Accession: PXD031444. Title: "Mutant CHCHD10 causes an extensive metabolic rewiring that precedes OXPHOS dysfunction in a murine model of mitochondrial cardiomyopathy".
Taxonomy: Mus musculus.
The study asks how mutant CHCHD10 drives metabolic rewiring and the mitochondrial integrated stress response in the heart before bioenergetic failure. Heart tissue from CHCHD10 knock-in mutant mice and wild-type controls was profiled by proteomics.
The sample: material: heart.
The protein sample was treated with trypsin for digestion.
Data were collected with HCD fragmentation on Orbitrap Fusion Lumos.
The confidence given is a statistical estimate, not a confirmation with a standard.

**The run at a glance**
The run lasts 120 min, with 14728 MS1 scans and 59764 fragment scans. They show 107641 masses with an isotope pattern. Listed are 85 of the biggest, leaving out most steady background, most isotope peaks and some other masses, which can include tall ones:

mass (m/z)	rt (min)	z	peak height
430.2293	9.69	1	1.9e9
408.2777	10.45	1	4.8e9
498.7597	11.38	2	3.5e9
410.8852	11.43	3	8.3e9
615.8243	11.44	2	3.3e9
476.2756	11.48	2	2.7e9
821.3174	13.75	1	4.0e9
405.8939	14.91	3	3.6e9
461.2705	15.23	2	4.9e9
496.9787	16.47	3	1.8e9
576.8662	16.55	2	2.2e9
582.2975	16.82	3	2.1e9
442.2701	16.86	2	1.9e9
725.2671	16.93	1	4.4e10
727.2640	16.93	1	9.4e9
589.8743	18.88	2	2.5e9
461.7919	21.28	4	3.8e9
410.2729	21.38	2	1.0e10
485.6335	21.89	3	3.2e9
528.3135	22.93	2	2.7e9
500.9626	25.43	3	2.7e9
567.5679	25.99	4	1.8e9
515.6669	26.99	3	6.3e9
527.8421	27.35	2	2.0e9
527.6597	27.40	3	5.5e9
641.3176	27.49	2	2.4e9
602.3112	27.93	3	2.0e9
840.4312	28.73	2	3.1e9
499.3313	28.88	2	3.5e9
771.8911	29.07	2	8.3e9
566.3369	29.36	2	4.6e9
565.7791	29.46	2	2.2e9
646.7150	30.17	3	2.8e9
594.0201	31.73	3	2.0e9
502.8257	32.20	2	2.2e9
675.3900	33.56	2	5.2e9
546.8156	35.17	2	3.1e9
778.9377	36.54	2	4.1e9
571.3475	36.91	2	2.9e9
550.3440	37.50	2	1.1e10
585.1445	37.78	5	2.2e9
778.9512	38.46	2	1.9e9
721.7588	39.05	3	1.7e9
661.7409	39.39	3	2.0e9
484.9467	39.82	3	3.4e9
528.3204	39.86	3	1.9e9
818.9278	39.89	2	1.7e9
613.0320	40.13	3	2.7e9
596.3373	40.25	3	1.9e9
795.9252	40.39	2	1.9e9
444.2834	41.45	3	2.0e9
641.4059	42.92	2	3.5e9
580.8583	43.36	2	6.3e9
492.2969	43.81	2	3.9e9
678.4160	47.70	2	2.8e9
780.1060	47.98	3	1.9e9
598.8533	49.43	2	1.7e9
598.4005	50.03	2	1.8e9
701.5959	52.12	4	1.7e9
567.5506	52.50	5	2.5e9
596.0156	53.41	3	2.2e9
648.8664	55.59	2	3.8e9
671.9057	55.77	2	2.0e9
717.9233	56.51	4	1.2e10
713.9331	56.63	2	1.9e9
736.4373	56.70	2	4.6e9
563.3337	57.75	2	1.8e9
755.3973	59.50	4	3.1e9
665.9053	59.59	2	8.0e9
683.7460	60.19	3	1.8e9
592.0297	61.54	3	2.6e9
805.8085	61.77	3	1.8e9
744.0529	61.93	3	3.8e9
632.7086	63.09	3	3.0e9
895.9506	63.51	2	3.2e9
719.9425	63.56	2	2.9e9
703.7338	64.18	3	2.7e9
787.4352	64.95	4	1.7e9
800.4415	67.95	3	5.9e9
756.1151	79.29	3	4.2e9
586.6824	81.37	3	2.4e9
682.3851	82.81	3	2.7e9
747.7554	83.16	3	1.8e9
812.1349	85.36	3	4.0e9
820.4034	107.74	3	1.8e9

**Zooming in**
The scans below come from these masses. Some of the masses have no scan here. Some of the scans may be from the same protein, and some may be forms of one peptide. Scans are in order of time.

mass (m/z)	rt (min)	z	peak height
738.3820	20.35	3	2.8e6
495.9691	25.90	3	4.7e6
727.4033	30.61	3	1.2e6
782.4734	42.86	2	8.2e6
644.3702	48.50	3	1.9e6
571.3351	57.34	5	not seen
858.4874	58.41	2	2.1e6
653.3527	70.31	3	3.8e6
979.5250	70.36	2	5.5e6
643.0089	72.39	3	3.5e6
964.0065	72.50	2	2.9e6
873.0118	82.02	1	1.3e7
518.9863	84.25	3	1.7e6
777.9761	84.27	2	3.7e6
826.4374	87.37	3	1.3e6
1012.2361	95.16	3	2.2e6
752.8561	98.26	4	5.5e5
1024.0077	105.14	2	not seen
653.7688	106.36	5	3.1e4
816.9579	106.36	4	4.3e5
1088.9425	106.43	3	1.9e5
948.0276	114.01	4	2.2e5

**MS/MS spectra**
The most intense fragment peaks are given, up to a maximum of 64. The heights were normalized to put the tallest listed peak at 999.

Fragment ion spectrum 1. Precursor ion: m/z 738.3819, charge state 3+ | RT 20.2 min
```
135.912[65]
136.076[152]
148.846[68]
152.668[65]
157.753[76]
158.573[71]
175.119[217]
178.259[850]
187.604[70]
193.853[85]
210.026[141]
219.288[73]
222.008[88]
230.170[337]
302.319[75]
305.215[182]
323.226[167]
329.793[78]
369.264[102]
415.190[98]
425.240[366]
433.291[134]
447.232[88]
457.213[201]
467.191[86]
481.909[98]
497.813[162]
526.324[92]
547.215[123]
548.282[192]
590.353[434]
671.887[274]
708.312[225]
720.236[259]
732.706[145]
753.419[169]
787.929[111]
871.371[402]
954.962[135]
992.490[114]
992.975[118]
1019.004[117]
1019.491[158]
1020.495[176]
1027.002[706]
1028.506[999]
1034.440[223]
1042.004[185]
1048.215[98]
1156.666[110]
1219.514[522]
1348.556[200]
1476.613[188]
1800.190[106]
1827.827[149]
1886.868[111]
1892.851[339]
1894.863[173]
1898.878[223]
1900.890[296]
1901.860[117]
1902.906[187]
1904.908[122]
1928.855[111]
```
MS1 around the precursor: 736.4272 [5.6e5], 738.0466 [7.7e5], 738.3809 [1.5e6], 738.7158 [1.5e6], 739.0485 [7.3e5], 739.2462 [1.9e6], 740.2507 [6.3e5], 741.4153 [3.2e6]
Interpreted peaks: y10 at 1219.51, b5++ at 590.35, y7 at 871.37, b6++ at 671.89, y6 at 708.31, y8 at 1034.44, y1 at 175.12, y11 at 1348.56, y5 at 548.28, y12 at 1476.61, tag ion at 305.22, b7++ at 753.42, b3++ at 497.81, imm(Y) at 136.08, prec-NH3+++ at 732.71, b2++ at 433.29, b1++ at 369.26, b4++ at 526.32, y4 at 447.23
Interpretation: (tmtpro)-K(tmtpro)QEGQYYC(cam)TASNR (prob. 99%)

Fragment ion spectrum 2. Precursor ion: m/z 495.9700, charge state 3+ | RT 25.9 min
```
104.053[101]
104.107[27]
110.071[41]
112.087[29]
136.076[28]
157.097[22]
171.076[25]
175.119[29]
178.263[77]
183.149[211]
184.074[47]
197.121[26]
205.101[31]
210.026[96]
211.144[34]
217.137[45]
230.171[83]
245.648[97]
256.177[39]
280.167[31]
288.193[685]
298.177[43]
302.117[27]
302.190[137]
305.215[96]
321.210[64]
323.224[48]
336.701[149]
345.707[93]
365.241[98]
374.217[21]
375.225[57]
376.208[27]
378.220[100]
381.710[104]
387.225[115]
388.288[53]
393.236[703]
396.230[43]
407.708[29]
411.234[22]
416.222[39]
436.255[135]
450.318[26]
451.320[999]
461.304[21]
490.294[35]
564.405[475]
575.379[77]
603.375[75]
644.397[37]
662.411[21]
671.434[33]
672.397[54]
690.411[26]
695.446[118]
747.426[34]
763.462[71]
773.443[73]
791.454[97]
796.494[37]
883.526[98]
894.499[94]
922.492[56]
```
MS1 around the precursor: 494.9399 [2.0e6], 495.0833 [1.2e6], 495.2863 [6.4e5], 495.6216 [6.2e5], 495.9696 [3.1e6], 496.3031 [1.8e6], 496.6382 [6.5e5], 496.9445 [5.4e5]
Interpreted peaks: y1 at 451.32, b3 at 393.24, y2 at 564.41, int PI-CO at 183.15, b6-H2O++ at 336.70, b5++ at 302.19, y3 at 695.45, b7-H2O++ at 387.23, imm(M) at 104.05, a3 at 365.24, y5 at 883.53, b4++ at 245.65, b7 at 791.45, tag ion at 305.22, a8 at 894.50, b6++ at 345.71, a5 at 575.38, b5 at 603.38, b7-H2O at 773.44, a7 at 763.46, b3-H2O at 375.23, b8 at 922.49, b6-H2O at 672.40, b7++ at 396.23, int PIS at 298.18, imm(H) at 110.07, b2 at 256.18, y4 at 796.49, b4 at 490.29, int PI at 211.14, int PIS-H2O at 280.17, imm(R-NH3) at 112.09, b3-NH3 at 376.21, b3++ at 197.12, b6 at 690.41, a6 at 662.41
Interpretation: RVHPISTMIK(tmtpro) (prob. 99%)

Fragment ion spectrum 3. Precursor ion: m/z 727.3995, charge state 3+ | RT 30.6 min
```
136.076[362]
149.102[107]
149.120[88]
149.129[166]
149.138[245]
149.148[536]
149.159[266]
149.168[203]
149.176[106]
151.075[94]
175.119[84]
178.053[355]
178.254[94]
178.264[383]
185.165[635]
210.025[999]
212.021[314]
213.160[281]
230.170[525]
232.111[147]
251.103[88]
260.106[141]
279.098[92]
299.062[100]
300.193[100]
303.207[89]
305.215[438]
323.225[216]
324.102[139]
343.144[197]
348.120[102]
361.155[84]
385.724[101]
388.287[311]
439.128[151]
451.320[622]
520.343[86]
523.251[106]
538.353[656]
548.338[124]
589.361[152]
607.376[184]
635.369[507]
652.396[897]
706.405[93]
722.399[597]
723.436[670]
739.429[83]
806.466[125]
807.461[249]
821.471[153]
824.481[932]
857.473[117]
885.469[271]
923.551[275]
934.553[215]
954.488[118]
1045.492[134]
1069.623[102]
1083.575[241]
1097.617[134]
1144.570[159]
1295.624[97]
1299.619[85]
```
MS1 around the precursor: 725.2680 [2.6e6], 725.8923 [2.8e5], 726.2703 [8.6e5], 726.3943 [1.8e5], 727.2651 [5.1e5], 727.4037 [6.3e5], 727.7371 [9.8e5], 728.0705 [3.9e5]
Interpreted peaks: y5 at 824.48, y3 at 652.40, y4 at 723.44, y2 at 538.35, a2 at 185.17, y1 at 451.32, int SSK(tmtpro)D at 722.40, y3-NH3 at 635.37, tag ion at 305.22, imm(Y) at 136.08, b2 at 213.16, y6 at 923.55, y5-NH3 at 807.46, y7 at 1083.58, b6 at 934.55, int C(cam)VT-H2O at 343.14, int SSK(tmtpro) at 607.38, int SSK(tmtpro)-H2O at 589.36, int DYC(cam) at 439.13, int C(cam)V-CO at 232.11, int C(cam)V at 260.11, int YC(cam) at 324.10, b7 at 1097.62, y5-H2O at 806.47, int K(tmtpro)D at 548.34, a7 at 1069.62, b3 at 300.19, y4-NH3 at 706.41, int DY at 279.10, int DY-CO at 251.10, y2-H2O at 520.34, int C(cam)VT at 361.16
Interpretation: IVSSK(tmtpro)DYC(cam)VTANSK(tmtpro) (prob. 99%)

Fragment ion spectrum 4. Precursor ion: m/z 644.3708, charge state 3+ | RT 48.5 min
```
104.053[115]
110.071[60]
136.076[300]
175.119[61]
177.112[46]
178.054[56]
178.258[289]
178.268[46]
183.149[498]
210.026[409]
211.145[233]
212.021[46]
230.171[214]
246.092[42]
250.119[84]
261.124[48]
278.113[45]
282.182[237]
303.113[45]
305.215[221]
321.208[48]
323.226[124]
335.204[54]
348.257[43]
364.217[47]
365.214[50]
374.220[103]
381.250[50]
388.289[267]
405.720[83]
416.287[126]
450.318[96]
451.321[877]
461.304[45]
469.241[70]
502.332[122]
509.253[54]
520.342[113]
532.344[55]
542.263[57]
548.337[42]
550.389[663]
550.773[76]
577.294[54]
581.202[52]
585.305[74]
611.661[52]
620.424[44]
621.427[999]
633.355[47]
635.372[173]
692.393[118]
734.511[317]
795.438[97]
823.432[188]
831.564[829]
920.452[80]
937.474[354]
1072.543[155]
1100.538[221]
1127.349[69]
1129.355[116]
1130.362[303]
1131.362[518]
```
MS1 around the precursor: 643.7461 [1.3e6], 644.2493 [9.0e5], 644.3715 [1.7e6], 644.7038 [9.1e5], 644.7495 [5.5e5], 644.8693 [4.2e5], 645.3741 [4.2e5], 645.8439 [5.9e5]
Interpreted peaks: y3 at 621.43, y1 at 451.32, y5 at 831.56, y2 at 550.39, int PI-CO at 183.15, b6 at 937.47, y4 at 734.51, imm(Y) at 136.08, int PIA at 282.18, int PI at 211.15, b7 at 1100.54, tag ion at 305.22, b5 at 823.43, b3 at 635.37, a7 at 1072.54, y5++ at 416.29, b2-H2O at 502.33, b4 at 692.39, imm(M) at 104.05, b2 at 520.34, a5 at 795.44, int NY-CO at 250.12, b6-NH3 at 920.45, b7++ at 550.77, b6++ at 469.24, b7-NH3++ at 542.26, int PIAV at 381.25, int YP at 261.12, int GMN at 303.11, int NY at 278.11, int MN at 246.09, int K(tmtpro)D at 548.34
Interpretation: SK(tmtpro)DGMNYPIAVK(tmtpro) (prob. 99%)

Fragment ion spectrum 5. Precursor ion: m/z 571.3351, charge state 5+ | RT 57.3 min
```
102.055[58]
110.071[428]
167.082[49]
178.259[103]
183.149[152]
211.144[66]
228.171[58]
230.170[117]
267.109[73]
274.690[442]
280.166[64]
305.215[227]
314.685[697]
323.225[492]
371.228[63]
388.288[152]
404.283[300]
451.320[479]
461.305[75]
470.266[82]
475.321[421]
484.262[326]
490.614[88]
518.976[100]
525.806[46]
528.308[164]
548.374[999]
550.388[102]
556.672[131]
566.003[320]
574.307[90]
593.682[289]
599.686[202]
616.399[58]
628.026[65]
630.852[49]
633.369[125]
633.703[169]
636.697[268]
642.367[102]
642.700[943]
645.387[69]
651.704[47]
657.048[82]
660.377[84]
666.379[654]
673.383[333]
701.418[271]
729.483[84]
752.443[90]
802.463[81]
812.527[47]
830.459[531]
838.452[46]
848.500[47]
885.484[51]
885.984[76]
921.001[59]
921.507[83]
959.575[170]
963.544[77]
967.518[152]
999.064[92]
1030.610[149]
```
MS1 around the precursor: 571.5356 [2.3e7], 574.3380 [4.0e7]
Interpreted peaks: no assignments
Interpretation: no reliable match

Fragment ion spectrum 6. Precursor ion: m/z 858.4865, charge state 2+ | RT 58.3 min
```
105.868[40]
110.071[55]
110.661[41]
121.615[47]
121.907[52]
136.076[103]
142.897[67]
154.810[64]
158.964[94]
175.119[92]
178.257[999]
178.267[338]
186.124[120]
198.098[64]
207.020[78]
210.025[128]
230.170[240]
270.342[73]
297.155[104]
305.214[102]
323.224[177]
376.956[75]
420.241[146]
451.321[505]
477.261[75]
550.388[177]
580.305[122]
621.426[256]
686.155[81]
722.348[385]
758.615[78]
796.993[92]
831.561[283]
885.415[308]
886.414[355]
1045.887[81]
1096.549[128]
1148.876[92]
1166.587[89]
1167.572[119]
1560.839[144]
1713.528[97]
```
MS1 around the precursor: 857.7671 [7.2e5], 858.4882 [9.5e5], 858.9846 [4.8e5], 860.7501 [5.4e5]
Compared with scan 4, this peptide measures about 215.13 Da lighter. The peaks in common include that scan's y1, y2, y3 and y5. Moved by the same mass: scan 4's b3 to 420.24 (b1 here), b4 to 477.26 (b2 here), b6 to 722.35 (b4 here), b7 to 885.42 (b5 here).
Interpreted peaks: y1 at 451.32, b4 at 722.35, b5 at 885.42, y5 at 831.56, y3 at 621.43, y2 at 550.39, b1 at 420.24, a3 at 580.31, imm(Y) at 136.08, tag ion at 305.21, b8 at 1166.59, b2 at 477.26
Interpretation: (tmtpro)-DGMNYPIAVK(tmtpro) (prob. 99%)

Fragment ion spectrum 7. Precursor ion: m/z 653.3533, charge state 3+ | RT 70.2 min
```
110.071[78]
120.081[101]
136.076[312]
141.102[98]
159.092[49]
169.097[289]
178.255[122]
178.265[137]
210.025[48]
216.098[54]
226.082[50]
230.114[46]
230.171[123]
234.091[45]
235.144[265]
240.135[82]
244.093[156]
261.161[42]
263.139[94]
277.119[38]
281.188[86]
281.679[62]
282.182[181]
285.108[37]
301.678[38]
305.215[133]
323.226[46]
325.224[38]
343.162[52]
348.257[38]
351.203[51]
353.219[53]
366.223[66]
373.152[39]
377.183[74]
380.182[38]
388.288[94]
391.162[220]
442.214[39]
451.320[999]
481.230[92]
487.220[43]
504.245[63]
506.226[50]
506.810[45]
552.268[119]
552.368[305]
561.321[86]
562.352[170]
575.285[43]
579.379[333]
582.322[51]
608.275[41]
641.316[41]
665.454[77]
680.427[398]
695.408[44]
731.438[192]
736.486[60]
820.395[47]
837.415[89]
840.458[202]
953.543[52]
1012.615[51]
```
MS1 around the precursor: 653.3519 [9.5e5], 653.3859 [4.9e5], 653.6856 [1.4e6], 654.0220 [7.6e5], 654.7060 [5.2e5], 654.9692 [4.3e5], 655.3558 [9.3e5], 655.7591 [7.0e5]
Interpreted peaks: y1 at 451.32, y3 at 680.43, y2 at 579.38, imm(Y) at 136.08, int AP at 169.10, a2 at 235.14, int NEF at 391.16, y4 at 840.46, int LAP at 282.18, y2-NH3 at 562.35, int NE at 244.09, tag ion at 305.22, imm(F) at 120.08, int AP-CO at 141.10, b2 at 263.14, b7 at 837.42, y7++ at 561.32, int APA at 240.14, b3 at 377.18, int NEFL at 504.25, y2-NH3++ at 281.68, int NE-CO at 216.10, int LAPA at 353.22, y5 at 953.54, int VNE at 343.16, int NE-H2O at 226.08, b4 at 506.23, b7-NH3 at 820.40, int TQ at 230.11, int FL at 261.16, int PALC(cam) at 442.21, int NEF-H2O at 373.15, int EF at 277.12
Interpretation: YVNEFLAPALC(cam)TQK(tmtpro) (prob. 99%)

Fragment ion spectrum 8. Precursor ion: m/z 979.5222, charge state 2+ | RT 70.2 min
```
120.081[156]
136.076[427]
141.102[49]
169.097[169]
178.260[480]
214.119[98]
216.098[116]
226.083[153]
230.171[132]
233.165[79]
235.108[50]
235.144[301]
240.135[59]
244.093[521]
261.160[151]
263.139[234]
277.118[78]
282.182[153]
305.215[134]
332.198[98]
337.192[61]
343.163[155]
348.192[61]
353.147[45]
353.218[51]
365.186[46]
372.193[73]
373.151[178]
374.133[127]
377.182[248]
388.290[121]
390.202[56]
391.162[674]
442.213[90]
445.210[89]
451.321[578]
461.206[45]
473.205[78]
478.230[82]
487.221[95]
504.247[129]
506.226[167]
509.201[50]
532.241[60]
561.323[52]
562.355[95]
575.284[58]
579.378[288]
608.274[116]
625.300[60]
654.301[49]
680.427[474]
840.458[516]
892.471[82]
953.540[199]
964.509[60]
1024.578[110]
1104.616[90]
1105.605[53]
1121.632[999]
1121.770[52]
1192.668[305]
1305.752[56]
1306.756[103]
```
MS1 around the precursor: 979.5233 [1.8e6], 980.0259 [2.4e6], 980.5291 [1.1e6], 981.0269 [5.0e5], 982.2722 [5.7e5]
Same neutral mass as scan 7, in a different charge state and at about the same time. Shared peaks include that scan's b3, b4, y1, y2, y3, y4, y5 and y7++.
Interpreted peaks: y7 at 1121.63, int NEF at 391.16, y1 at 451.32, int NE at 244.09, y4 at 840.46, y3 at 680.43, imm(Y) at 136.08, y8 at 1192.67, a2 at 235.14, y2 at 579.38, b3 at 377.18, b2 at 263.14, y5 at 953.54, int NEF-H2O at 373.15, int AP at 169.10, b4 at 506.23, imm(F) at 120.08, int VNE at 343.16, int NE-H2O at 226.08, int LAP at 282.18, int FL at 261.16, tag ion at 305.22, int NEFL at 504.25, int NE-CO at 216.10, y6 at 1024.58, int VN at 214.12, int FLA at 332.20, y2-NH3 at 562.36, int PALC(cam) at 442.21, a4 at 478.23, int FL-CO at 233.17, int EF at 277.12, int EFL-H2O at 372.19, int APA at 240.14, int EFL at 390.20, y9 at 1305.75, y7++ at 561.32, int LAPA at 353.22, int AP-CO at 141.10
Interpretation: YVNEFLAPALC(cam)TQK(tmtpro) (prob. 99%)

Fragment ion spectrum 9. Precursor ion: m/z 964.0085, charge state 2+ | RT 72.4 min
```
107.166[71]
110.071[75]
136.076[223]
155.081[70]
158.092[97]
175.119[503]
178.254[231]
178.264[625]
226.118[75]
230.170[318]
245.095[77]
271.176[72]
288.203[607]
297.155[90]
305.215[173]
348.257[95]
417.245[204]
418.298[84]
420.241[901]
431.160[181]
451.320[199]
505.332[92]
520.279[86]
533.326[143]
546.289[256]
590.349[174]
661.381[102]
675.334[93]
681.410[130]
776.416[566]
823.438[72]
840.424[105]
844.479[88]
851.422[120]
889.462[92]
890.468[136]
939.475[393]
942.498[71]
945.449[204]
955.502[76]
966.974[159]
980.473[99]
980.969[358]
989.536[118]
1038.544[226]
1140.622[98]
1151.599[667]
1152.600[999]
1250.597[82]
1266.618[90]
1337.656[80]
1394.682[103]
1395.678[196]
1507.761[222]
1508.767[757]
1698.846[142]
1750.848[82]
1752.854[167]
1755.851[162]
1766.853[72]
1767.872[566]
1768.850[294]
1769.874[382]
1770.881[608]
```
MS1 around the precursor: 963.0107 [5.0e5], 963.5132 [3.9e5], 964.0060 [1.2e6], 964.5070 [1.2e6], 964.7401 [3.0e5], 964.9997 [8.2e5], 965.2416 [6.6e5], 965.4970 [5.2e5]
Interpreted peaks: b1 at 420.24, y9 at 1151.60, y2 at 288.20, b5 at 776.42, y1 at 175.12, b6 at 939.48, y4 at 546.29, b7 at 1038.54, imm(Y) at 136.08, y13 at 1507.76, y3 at 417.25, b3 at 590.35, tag ion at 305.22, b2 at 533.33, y12 at 1394.68, b4 at 661.38, y1-NH3 at 158.09, y5 at 675.33, a2 at 505.33, y7 at 889.46, y10 at 1266.62, y11 at 1337.66, prec-NH3++ at 955.50, y2-NH3 at 271.18
Interpretation: (tmtpro)-DLGADYVLTEEELR (prob. 99%)

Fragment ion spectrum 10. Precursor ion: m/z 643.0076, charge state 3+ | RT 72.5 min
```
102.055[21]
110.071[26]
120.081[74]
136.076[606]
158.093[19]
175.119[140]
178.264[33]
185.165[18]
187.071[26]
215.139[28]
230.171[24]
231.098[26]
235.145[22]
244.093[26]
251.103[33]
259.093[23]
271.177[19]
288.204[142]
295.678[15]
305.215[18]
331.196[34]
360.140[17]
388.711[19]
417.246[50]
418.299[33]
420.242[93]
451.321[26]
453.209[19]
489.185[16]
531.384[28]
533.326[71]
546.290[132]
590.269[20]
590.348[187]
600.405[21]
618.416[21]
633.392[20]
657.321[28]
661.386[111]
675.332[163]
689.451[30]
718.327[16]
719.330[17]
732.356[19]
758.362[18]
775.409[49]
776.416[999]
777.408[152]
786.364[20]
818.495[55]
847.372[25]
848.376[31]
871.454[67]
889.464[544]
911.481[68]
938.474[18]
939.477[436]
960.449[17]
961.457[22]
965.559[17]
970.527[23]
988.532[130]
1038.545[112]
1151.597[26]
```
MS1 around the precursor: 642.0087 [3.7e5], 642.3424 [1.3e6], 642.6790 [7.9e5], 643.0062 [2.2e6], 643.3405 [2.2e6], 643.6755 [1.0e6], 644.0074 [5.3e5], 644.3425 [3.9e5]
The same neutral mass as scan 9, at another charge and at about the same time. Recurring here: scan 9's b7, y1, y2, y3, y4, y5, y7 and y9.
Interpreted peaks: b5 at 776.42, imm(Y) at 136.08, y7 at 889.46, b6 at 939.48, b3 at 590.35, y5 at 675.33, y2 at 288.20, y1 at 175.12, y4 at 546.29, y8 at 988.53, b7 at 1038.55, b4 at 661.39, b1 at 420.24, b2 at 533.33, a6 at 911.48, y7-H2O at 871.45, y3 at 417.25, int LT at 215.14, y5-H2O at 657.32, int GAD at 244.09, int AD at 187.07, y9 at 1151.60, int TE at 231.10, y8-H2O at 970.53, int EE at 259.09, imm(E) at 102.06, a4 at 633.39, y2-NH3 at 271.18, y1-NH3 at 158.09, tag ion at 305.22, int TEE at 360.14, int TEEE at 489.19
Interpretation: (tmtpro)-DLGADYVLTEEELR (prob. 99%)

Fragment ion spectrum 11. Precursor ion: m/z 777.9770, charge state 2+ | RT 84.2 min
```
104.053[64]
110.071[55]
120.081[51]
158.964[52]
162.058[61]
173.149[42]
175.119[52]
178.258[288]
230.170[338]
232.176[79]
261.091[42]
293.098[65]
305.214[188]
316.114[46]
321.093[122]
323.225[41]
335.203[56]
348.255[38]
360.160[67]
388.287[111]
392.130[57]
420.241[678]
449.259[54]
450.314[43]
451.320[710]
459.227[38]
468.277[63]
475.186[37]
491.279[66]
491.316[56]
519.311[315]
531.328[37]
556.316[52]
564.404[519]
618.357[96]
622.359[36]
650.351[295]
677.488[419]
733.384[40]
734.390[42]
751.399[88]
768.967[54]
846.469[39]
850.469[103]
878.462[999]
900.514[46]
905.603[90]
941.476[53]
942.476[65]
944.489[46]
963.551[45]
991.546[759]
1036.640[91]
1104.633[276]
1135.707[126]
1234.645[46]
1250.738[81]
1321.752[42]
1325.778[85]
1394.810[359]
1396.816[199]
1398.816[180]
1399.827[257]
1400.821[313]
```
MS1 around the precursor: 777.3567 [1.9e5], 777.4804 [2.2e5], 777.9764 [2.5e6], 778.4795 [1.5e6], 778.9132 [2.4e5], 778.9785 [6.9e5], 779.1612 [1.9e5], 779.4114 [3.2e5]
Interpreted peaks: b5 at 878.46, b6 at 991.55, y1 at 451.32, b1 at 420.24, y2 at 564.40, y3 at 677.49, b2 at 519.31, b3 at 650.35, b7 at 1104.63, tag ion at 305.21, y7 at 1135.71, a5 at 850.47, y6 at 1036.64, y5 at 905.60, int VME at 360.16, imm(M) at 104.05, a2 at 491.32, prec-H2O++ at 768.97, a6 at 963.55, int ME at 261.09, int VMEV at 459.23, a3 at 622.36
Interpretation: (tmtpro)-DVMEVILK(tmtpro) (prob. 99%)

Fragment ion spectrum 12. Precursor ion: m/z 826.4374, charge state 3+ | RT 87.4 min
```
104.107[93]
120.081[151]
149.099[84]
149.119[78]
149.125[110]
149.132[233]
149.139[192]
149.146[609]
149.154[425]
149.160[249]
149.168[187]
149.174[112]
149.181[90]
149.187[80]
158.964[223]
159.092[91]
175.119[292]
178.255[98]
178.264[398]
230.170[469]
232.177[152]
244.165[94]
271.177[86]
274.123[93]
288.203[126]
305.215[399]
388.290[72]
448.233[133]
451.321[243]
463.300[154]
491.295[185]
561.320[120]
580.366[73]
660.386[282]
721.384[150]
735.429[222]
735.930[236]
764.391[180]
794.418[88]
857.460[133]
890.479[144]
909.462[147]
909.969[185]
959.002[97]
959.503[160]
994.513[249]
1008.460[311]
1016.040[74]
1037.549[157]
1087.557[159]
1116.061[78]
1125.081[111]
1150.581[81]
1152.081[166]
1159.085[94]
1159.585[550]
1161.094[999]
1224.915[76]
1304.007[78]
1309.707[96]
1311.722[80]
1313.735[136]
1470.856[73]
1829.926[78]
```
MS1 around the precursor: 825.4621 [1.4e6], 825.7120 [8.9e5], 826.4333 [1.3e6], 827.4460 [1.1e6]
Interpreted peaks: tag ion at 305.22, b6 at 1008.46, y1 at 175.12, y5 at 660.39, y9++ 13C at 735.93, y9++ at 735.43, b1 at 491.30, b10++ 13C at 909.97, b4 at 764.39, b11++ 13C at 959.50, y8 at 1037.55, a1 at 463.30, imm(F) at 120.08, b10++ at 909.46, y7 at 890.48, y11++ at 857.46, y3 at 448.23, y2 at 288.20, y4 at 561.32, b11++ at 959.00, imm(W) at 159.09, b8++ at 794.42, y2-NH3 at 271.18
Interpretation: (tmtpro)-WGTDEDK(tmtpro)FTEVLC(cam)LR (prob. 99%)

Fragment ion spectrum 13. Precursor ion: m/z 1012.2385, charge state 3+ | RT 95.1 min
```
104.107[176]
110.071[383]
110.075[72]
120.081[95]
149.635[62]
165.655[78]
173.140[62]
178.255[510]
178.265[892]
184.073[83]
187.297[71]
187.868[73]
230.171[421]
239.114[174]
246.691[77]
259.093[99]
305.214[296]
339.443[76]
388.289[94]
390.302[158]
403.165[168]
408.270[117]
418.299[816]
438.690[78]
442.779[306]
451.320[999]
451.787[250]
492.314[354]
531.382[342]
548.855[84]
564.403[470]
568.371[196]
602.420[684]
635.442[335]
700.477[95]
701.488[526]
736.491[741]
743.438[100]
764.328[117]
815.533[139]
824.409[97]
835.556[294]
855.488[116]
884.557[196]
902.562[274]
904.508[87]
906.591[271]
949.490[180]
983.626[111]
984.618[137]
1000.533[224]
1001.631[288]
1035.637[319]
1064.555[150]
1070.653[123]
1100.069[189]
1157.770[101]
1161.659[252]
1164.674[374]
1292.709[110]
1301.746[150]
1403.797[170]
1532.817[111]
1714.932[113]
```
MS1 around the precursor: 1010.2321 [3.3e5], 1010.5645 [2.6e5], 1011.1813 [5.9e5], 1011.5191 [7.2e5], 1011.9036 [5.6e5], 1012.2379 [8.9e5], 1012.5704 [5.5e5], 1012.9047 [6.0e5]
Interpreted peaks: y1 at 451.32, b1 at 418.30, y2 at 564.40, b2 at 531.38, tag ion at 305.21, b6 at 902.56, b6-H2O at 884.56, a1 at 390.30, b5 at 815.53, b10++ at 855.49, b17++ at 1292.71
Interpretation: (tmtpro)-LIGNLSEK(tmtpro)DMSM(ox)LEERIK(tmtpro) (prob. 55%); else (tmtpro)-LIGNLSEK(tmtpro)DM(ox)SMLEERIK(tmtpro) (prob. 10%)
Too few site-determining ions to place the modification firmly.

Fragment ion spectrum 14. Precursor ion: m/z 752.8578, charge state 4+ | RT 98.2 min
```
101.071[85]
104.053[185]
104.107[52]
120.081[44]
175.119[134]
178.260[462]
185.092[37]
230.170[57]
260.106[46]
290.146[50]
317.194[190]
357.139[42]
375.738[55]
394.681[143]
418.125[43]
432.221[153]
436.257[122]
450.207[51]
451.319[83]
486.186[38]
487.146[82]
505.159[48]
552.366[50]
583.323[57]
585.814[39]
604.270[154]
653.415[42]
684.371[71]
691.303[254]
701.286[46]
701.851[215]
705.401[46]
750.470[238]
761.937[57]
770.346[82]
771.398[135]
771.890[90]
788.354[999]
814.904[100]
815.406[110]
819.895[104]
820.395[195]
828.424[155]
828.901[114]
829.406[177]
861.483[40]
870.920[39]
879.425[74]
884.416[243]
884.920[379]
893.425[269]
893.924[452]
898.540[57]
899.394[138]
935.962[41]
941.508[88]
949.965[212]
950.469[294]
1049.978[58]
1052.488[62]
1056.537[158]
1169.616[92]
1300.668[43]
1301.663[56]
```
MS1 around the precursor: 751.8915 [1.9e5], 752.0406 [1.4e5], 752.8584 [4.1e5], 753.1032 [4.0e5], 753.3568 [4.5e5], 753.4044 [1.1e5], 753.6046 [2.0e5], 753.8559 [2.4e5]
Interpreted peaks: no assignments
Interpretation: none found

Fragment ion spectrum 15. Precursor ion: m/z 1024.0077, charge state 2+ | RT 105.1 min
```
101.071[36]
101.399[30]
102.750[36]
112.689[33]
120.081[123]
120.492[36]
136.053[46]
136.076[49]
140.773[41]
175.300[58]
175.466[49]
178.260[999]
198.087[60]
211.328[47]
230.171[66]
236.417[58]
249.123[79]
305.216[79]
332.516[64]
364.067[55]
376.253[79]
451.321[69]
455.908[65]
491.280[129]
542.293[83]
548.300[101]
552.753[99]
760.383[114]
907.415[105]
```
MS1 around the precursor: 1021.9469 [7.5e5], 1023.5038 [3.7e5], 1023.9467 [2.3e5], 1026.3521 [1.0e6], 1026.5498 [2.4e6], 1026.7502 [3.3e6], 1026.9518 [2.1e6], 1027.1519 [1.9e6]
Interpreted peaks: no assignments
Interpretation: no reliable match

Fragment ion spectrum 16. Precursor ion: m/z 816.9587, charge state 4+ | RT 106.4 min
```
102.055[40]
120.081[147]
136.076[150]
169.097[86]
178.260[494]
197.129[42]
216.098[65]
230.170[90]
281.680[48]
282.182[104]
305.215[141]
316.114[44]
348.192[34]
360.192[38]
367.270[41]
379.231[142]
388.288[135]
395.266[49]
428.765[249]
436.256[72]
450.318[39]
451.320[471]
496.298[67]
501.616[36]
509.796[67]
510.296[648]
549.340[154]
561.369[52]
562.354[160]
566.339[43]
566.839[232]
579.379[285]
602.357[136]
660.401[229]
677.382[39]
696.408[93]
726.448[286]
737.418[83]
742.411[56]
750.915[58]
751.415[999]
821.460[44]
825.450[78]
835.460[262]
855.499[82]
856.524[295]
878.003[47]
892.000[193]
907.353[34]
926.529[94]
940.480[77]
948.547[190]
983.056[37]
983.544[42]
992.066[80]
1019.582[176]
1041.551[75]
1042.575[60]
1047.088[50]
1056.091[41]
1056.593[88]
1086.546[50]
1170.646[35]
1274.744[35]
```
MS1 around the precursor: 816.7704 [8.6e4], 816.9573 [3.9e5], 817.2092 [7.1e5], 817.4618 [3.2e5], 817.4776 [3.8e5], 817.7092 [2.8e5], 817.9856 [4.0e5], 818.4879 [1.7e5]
Interpreted peaks: b7++ at 751.42, y1 at 451.32, y3 at 726.45, y2 at 579.38, b9++ at 835.46, b10++ at 892.00, b11++ at 948.55, y2-NH3 at 562.35, b2 at 549.34, imm(F) at 120.08, tag ion at 305.22, int PAL at 282.18, y5 at 926.53, b3 at 696.41, b13++ 13C at 1056.59, int PA at 169.10, y4 at 855.50, b12++ at 992.07, b4 at 825.45, b5 at 940.48, y6 at 1041.55, b1 at 436.26, int SQ at 216.10, b7-H2O++ at 742.41, y2-H2O at 561.37, b13-H2O++ at 1047.09, int PALL at 395.27, y2-NH3++ at 281.68, int DAE at 316.11, b12-NH3++ at 983.54, b13++ at 1056.09, imm(E) at 102.06, int DEK(tmtpro) at 677.38, b12-H2O++ at 983.06
Interpretation: (tmtpro)-MIFEDEK(tmtpro)PALLSQIDAEFQK(tmtpro) (prob. 99%)

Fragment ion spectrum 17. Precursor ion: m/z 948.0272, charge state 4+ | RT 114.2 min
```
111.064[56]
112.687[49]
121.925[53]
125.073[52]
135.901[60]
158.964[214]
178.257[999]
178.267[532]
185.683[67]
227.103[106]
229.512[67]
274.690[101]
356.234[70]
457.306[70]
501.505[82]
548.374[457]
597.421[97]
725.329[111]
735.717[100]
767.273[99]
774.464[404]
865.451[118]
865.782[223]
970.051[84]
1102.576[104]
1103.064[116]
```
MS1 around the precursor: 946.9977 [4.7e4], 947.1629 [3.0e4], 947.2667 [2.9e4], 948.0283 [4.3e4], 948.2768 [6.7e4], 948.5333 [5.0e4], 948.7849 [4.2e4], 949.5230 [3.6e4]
Interpreted peaks: y2 at 548.37, y4 at 774.46, b3 at 725.33, b13++ at 1102.58, y2++ at 274.69
Interpretation: (tmtpro)-C(cam)EMPELVQHK(tmtpro)LDDIFEPVLIPEPK(tmtpro) (prob. 60%)

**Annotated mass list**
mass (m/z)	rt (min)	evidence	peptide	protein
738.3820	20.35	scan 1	(tmtpro)-K(tmtpro)QEGQYYC(cam)TASNR	Pecam1
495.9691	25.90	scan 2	RVHPISTMIK(tmtpro)	Ldha
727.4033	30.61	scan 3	IVSSK(tmtpro)DYC(cam)VTANSK(tmtpro)	Ldha
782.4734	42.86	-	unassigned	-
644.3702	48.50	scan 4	SK(tmtpro)DGMNYPIAVK(tmtpro)	L2hgdh
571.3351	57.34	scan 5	unassigned	-
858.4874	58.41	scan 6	(tmtpro)-DGMNYPIAVK(tmtpro)	L2hgdh
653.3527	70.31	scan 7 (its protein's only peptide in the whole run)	YVNEFLAPALC(cam)TQK(tmtpro)	Eno1 (rests on one peptide)
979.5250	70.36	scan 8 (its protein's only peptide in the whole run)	YVNEFLAPALC(cam)TQK(tmtpro)	Eno1 (rests on one peptide)
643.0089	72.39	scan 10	(tmtpro)-DLGADYVLTEEELR	Mecr
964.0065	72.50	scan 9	(tmtpro)-DLGADYVLTEEELR	Mecr
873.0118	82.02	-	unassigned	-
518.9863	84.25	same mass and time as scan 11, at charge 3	(tmtpro)-DVMEVILK(tmtpro)	L2hgdh
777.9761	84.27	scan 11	(tmtpro)-DVMEVILK(tmtpro)	L2hgdh
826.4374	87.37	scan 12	(tmtpro)-WGTDEDK(tmtpro)FTEVLC(cam)LR	Anxa3
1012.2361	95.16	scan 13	(tmtpro)-LIGNLSEK(tmtpro)DMSM(ox)LEERIK(tmtpro) (uncertain)	Ckap5, if the peptide is right
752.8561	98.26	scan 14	unassigned	-
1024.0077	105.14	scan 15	unassigned	-
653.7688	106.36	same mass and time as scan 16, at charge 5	(tmtpro)-MIFEDEK(tmtpro)PALLSQIDAEFQK(tmtpro)	Ckap5
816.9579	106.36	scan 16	(tmtpro)-MIFEDEK(tmtpro)PALLSQIDAEFQK(tmtpro)	Ckap5
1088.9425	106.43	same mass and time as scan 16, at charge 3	(tmtpro)-MIFEDEK(tmtpro)PALLSQIDAEFQK(tmtpro)	Ckap5
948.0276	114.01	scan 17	(tmtpro)-C(cam)EMPELVQHK(tmtpro)LDDIFEPVLIPEPK(tmtpro) (uncertain)	Ckap5, if the peptide is right

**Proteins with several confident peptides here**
- Scans 2 and 3: 2 peptides of L-lactate dehydrogenase A chain (Ldha, P06151). These scans cover residues 77-90 and 269-278 of its 332 residues.
- Scans 4, 6 and 11: 3 peptides of L-2-hydroxyglutarate dehydrogenase, mitochondrial (L2hgdh, Q91YP0). These scans cover residues 233-244 and 348-355 of its 464 residues.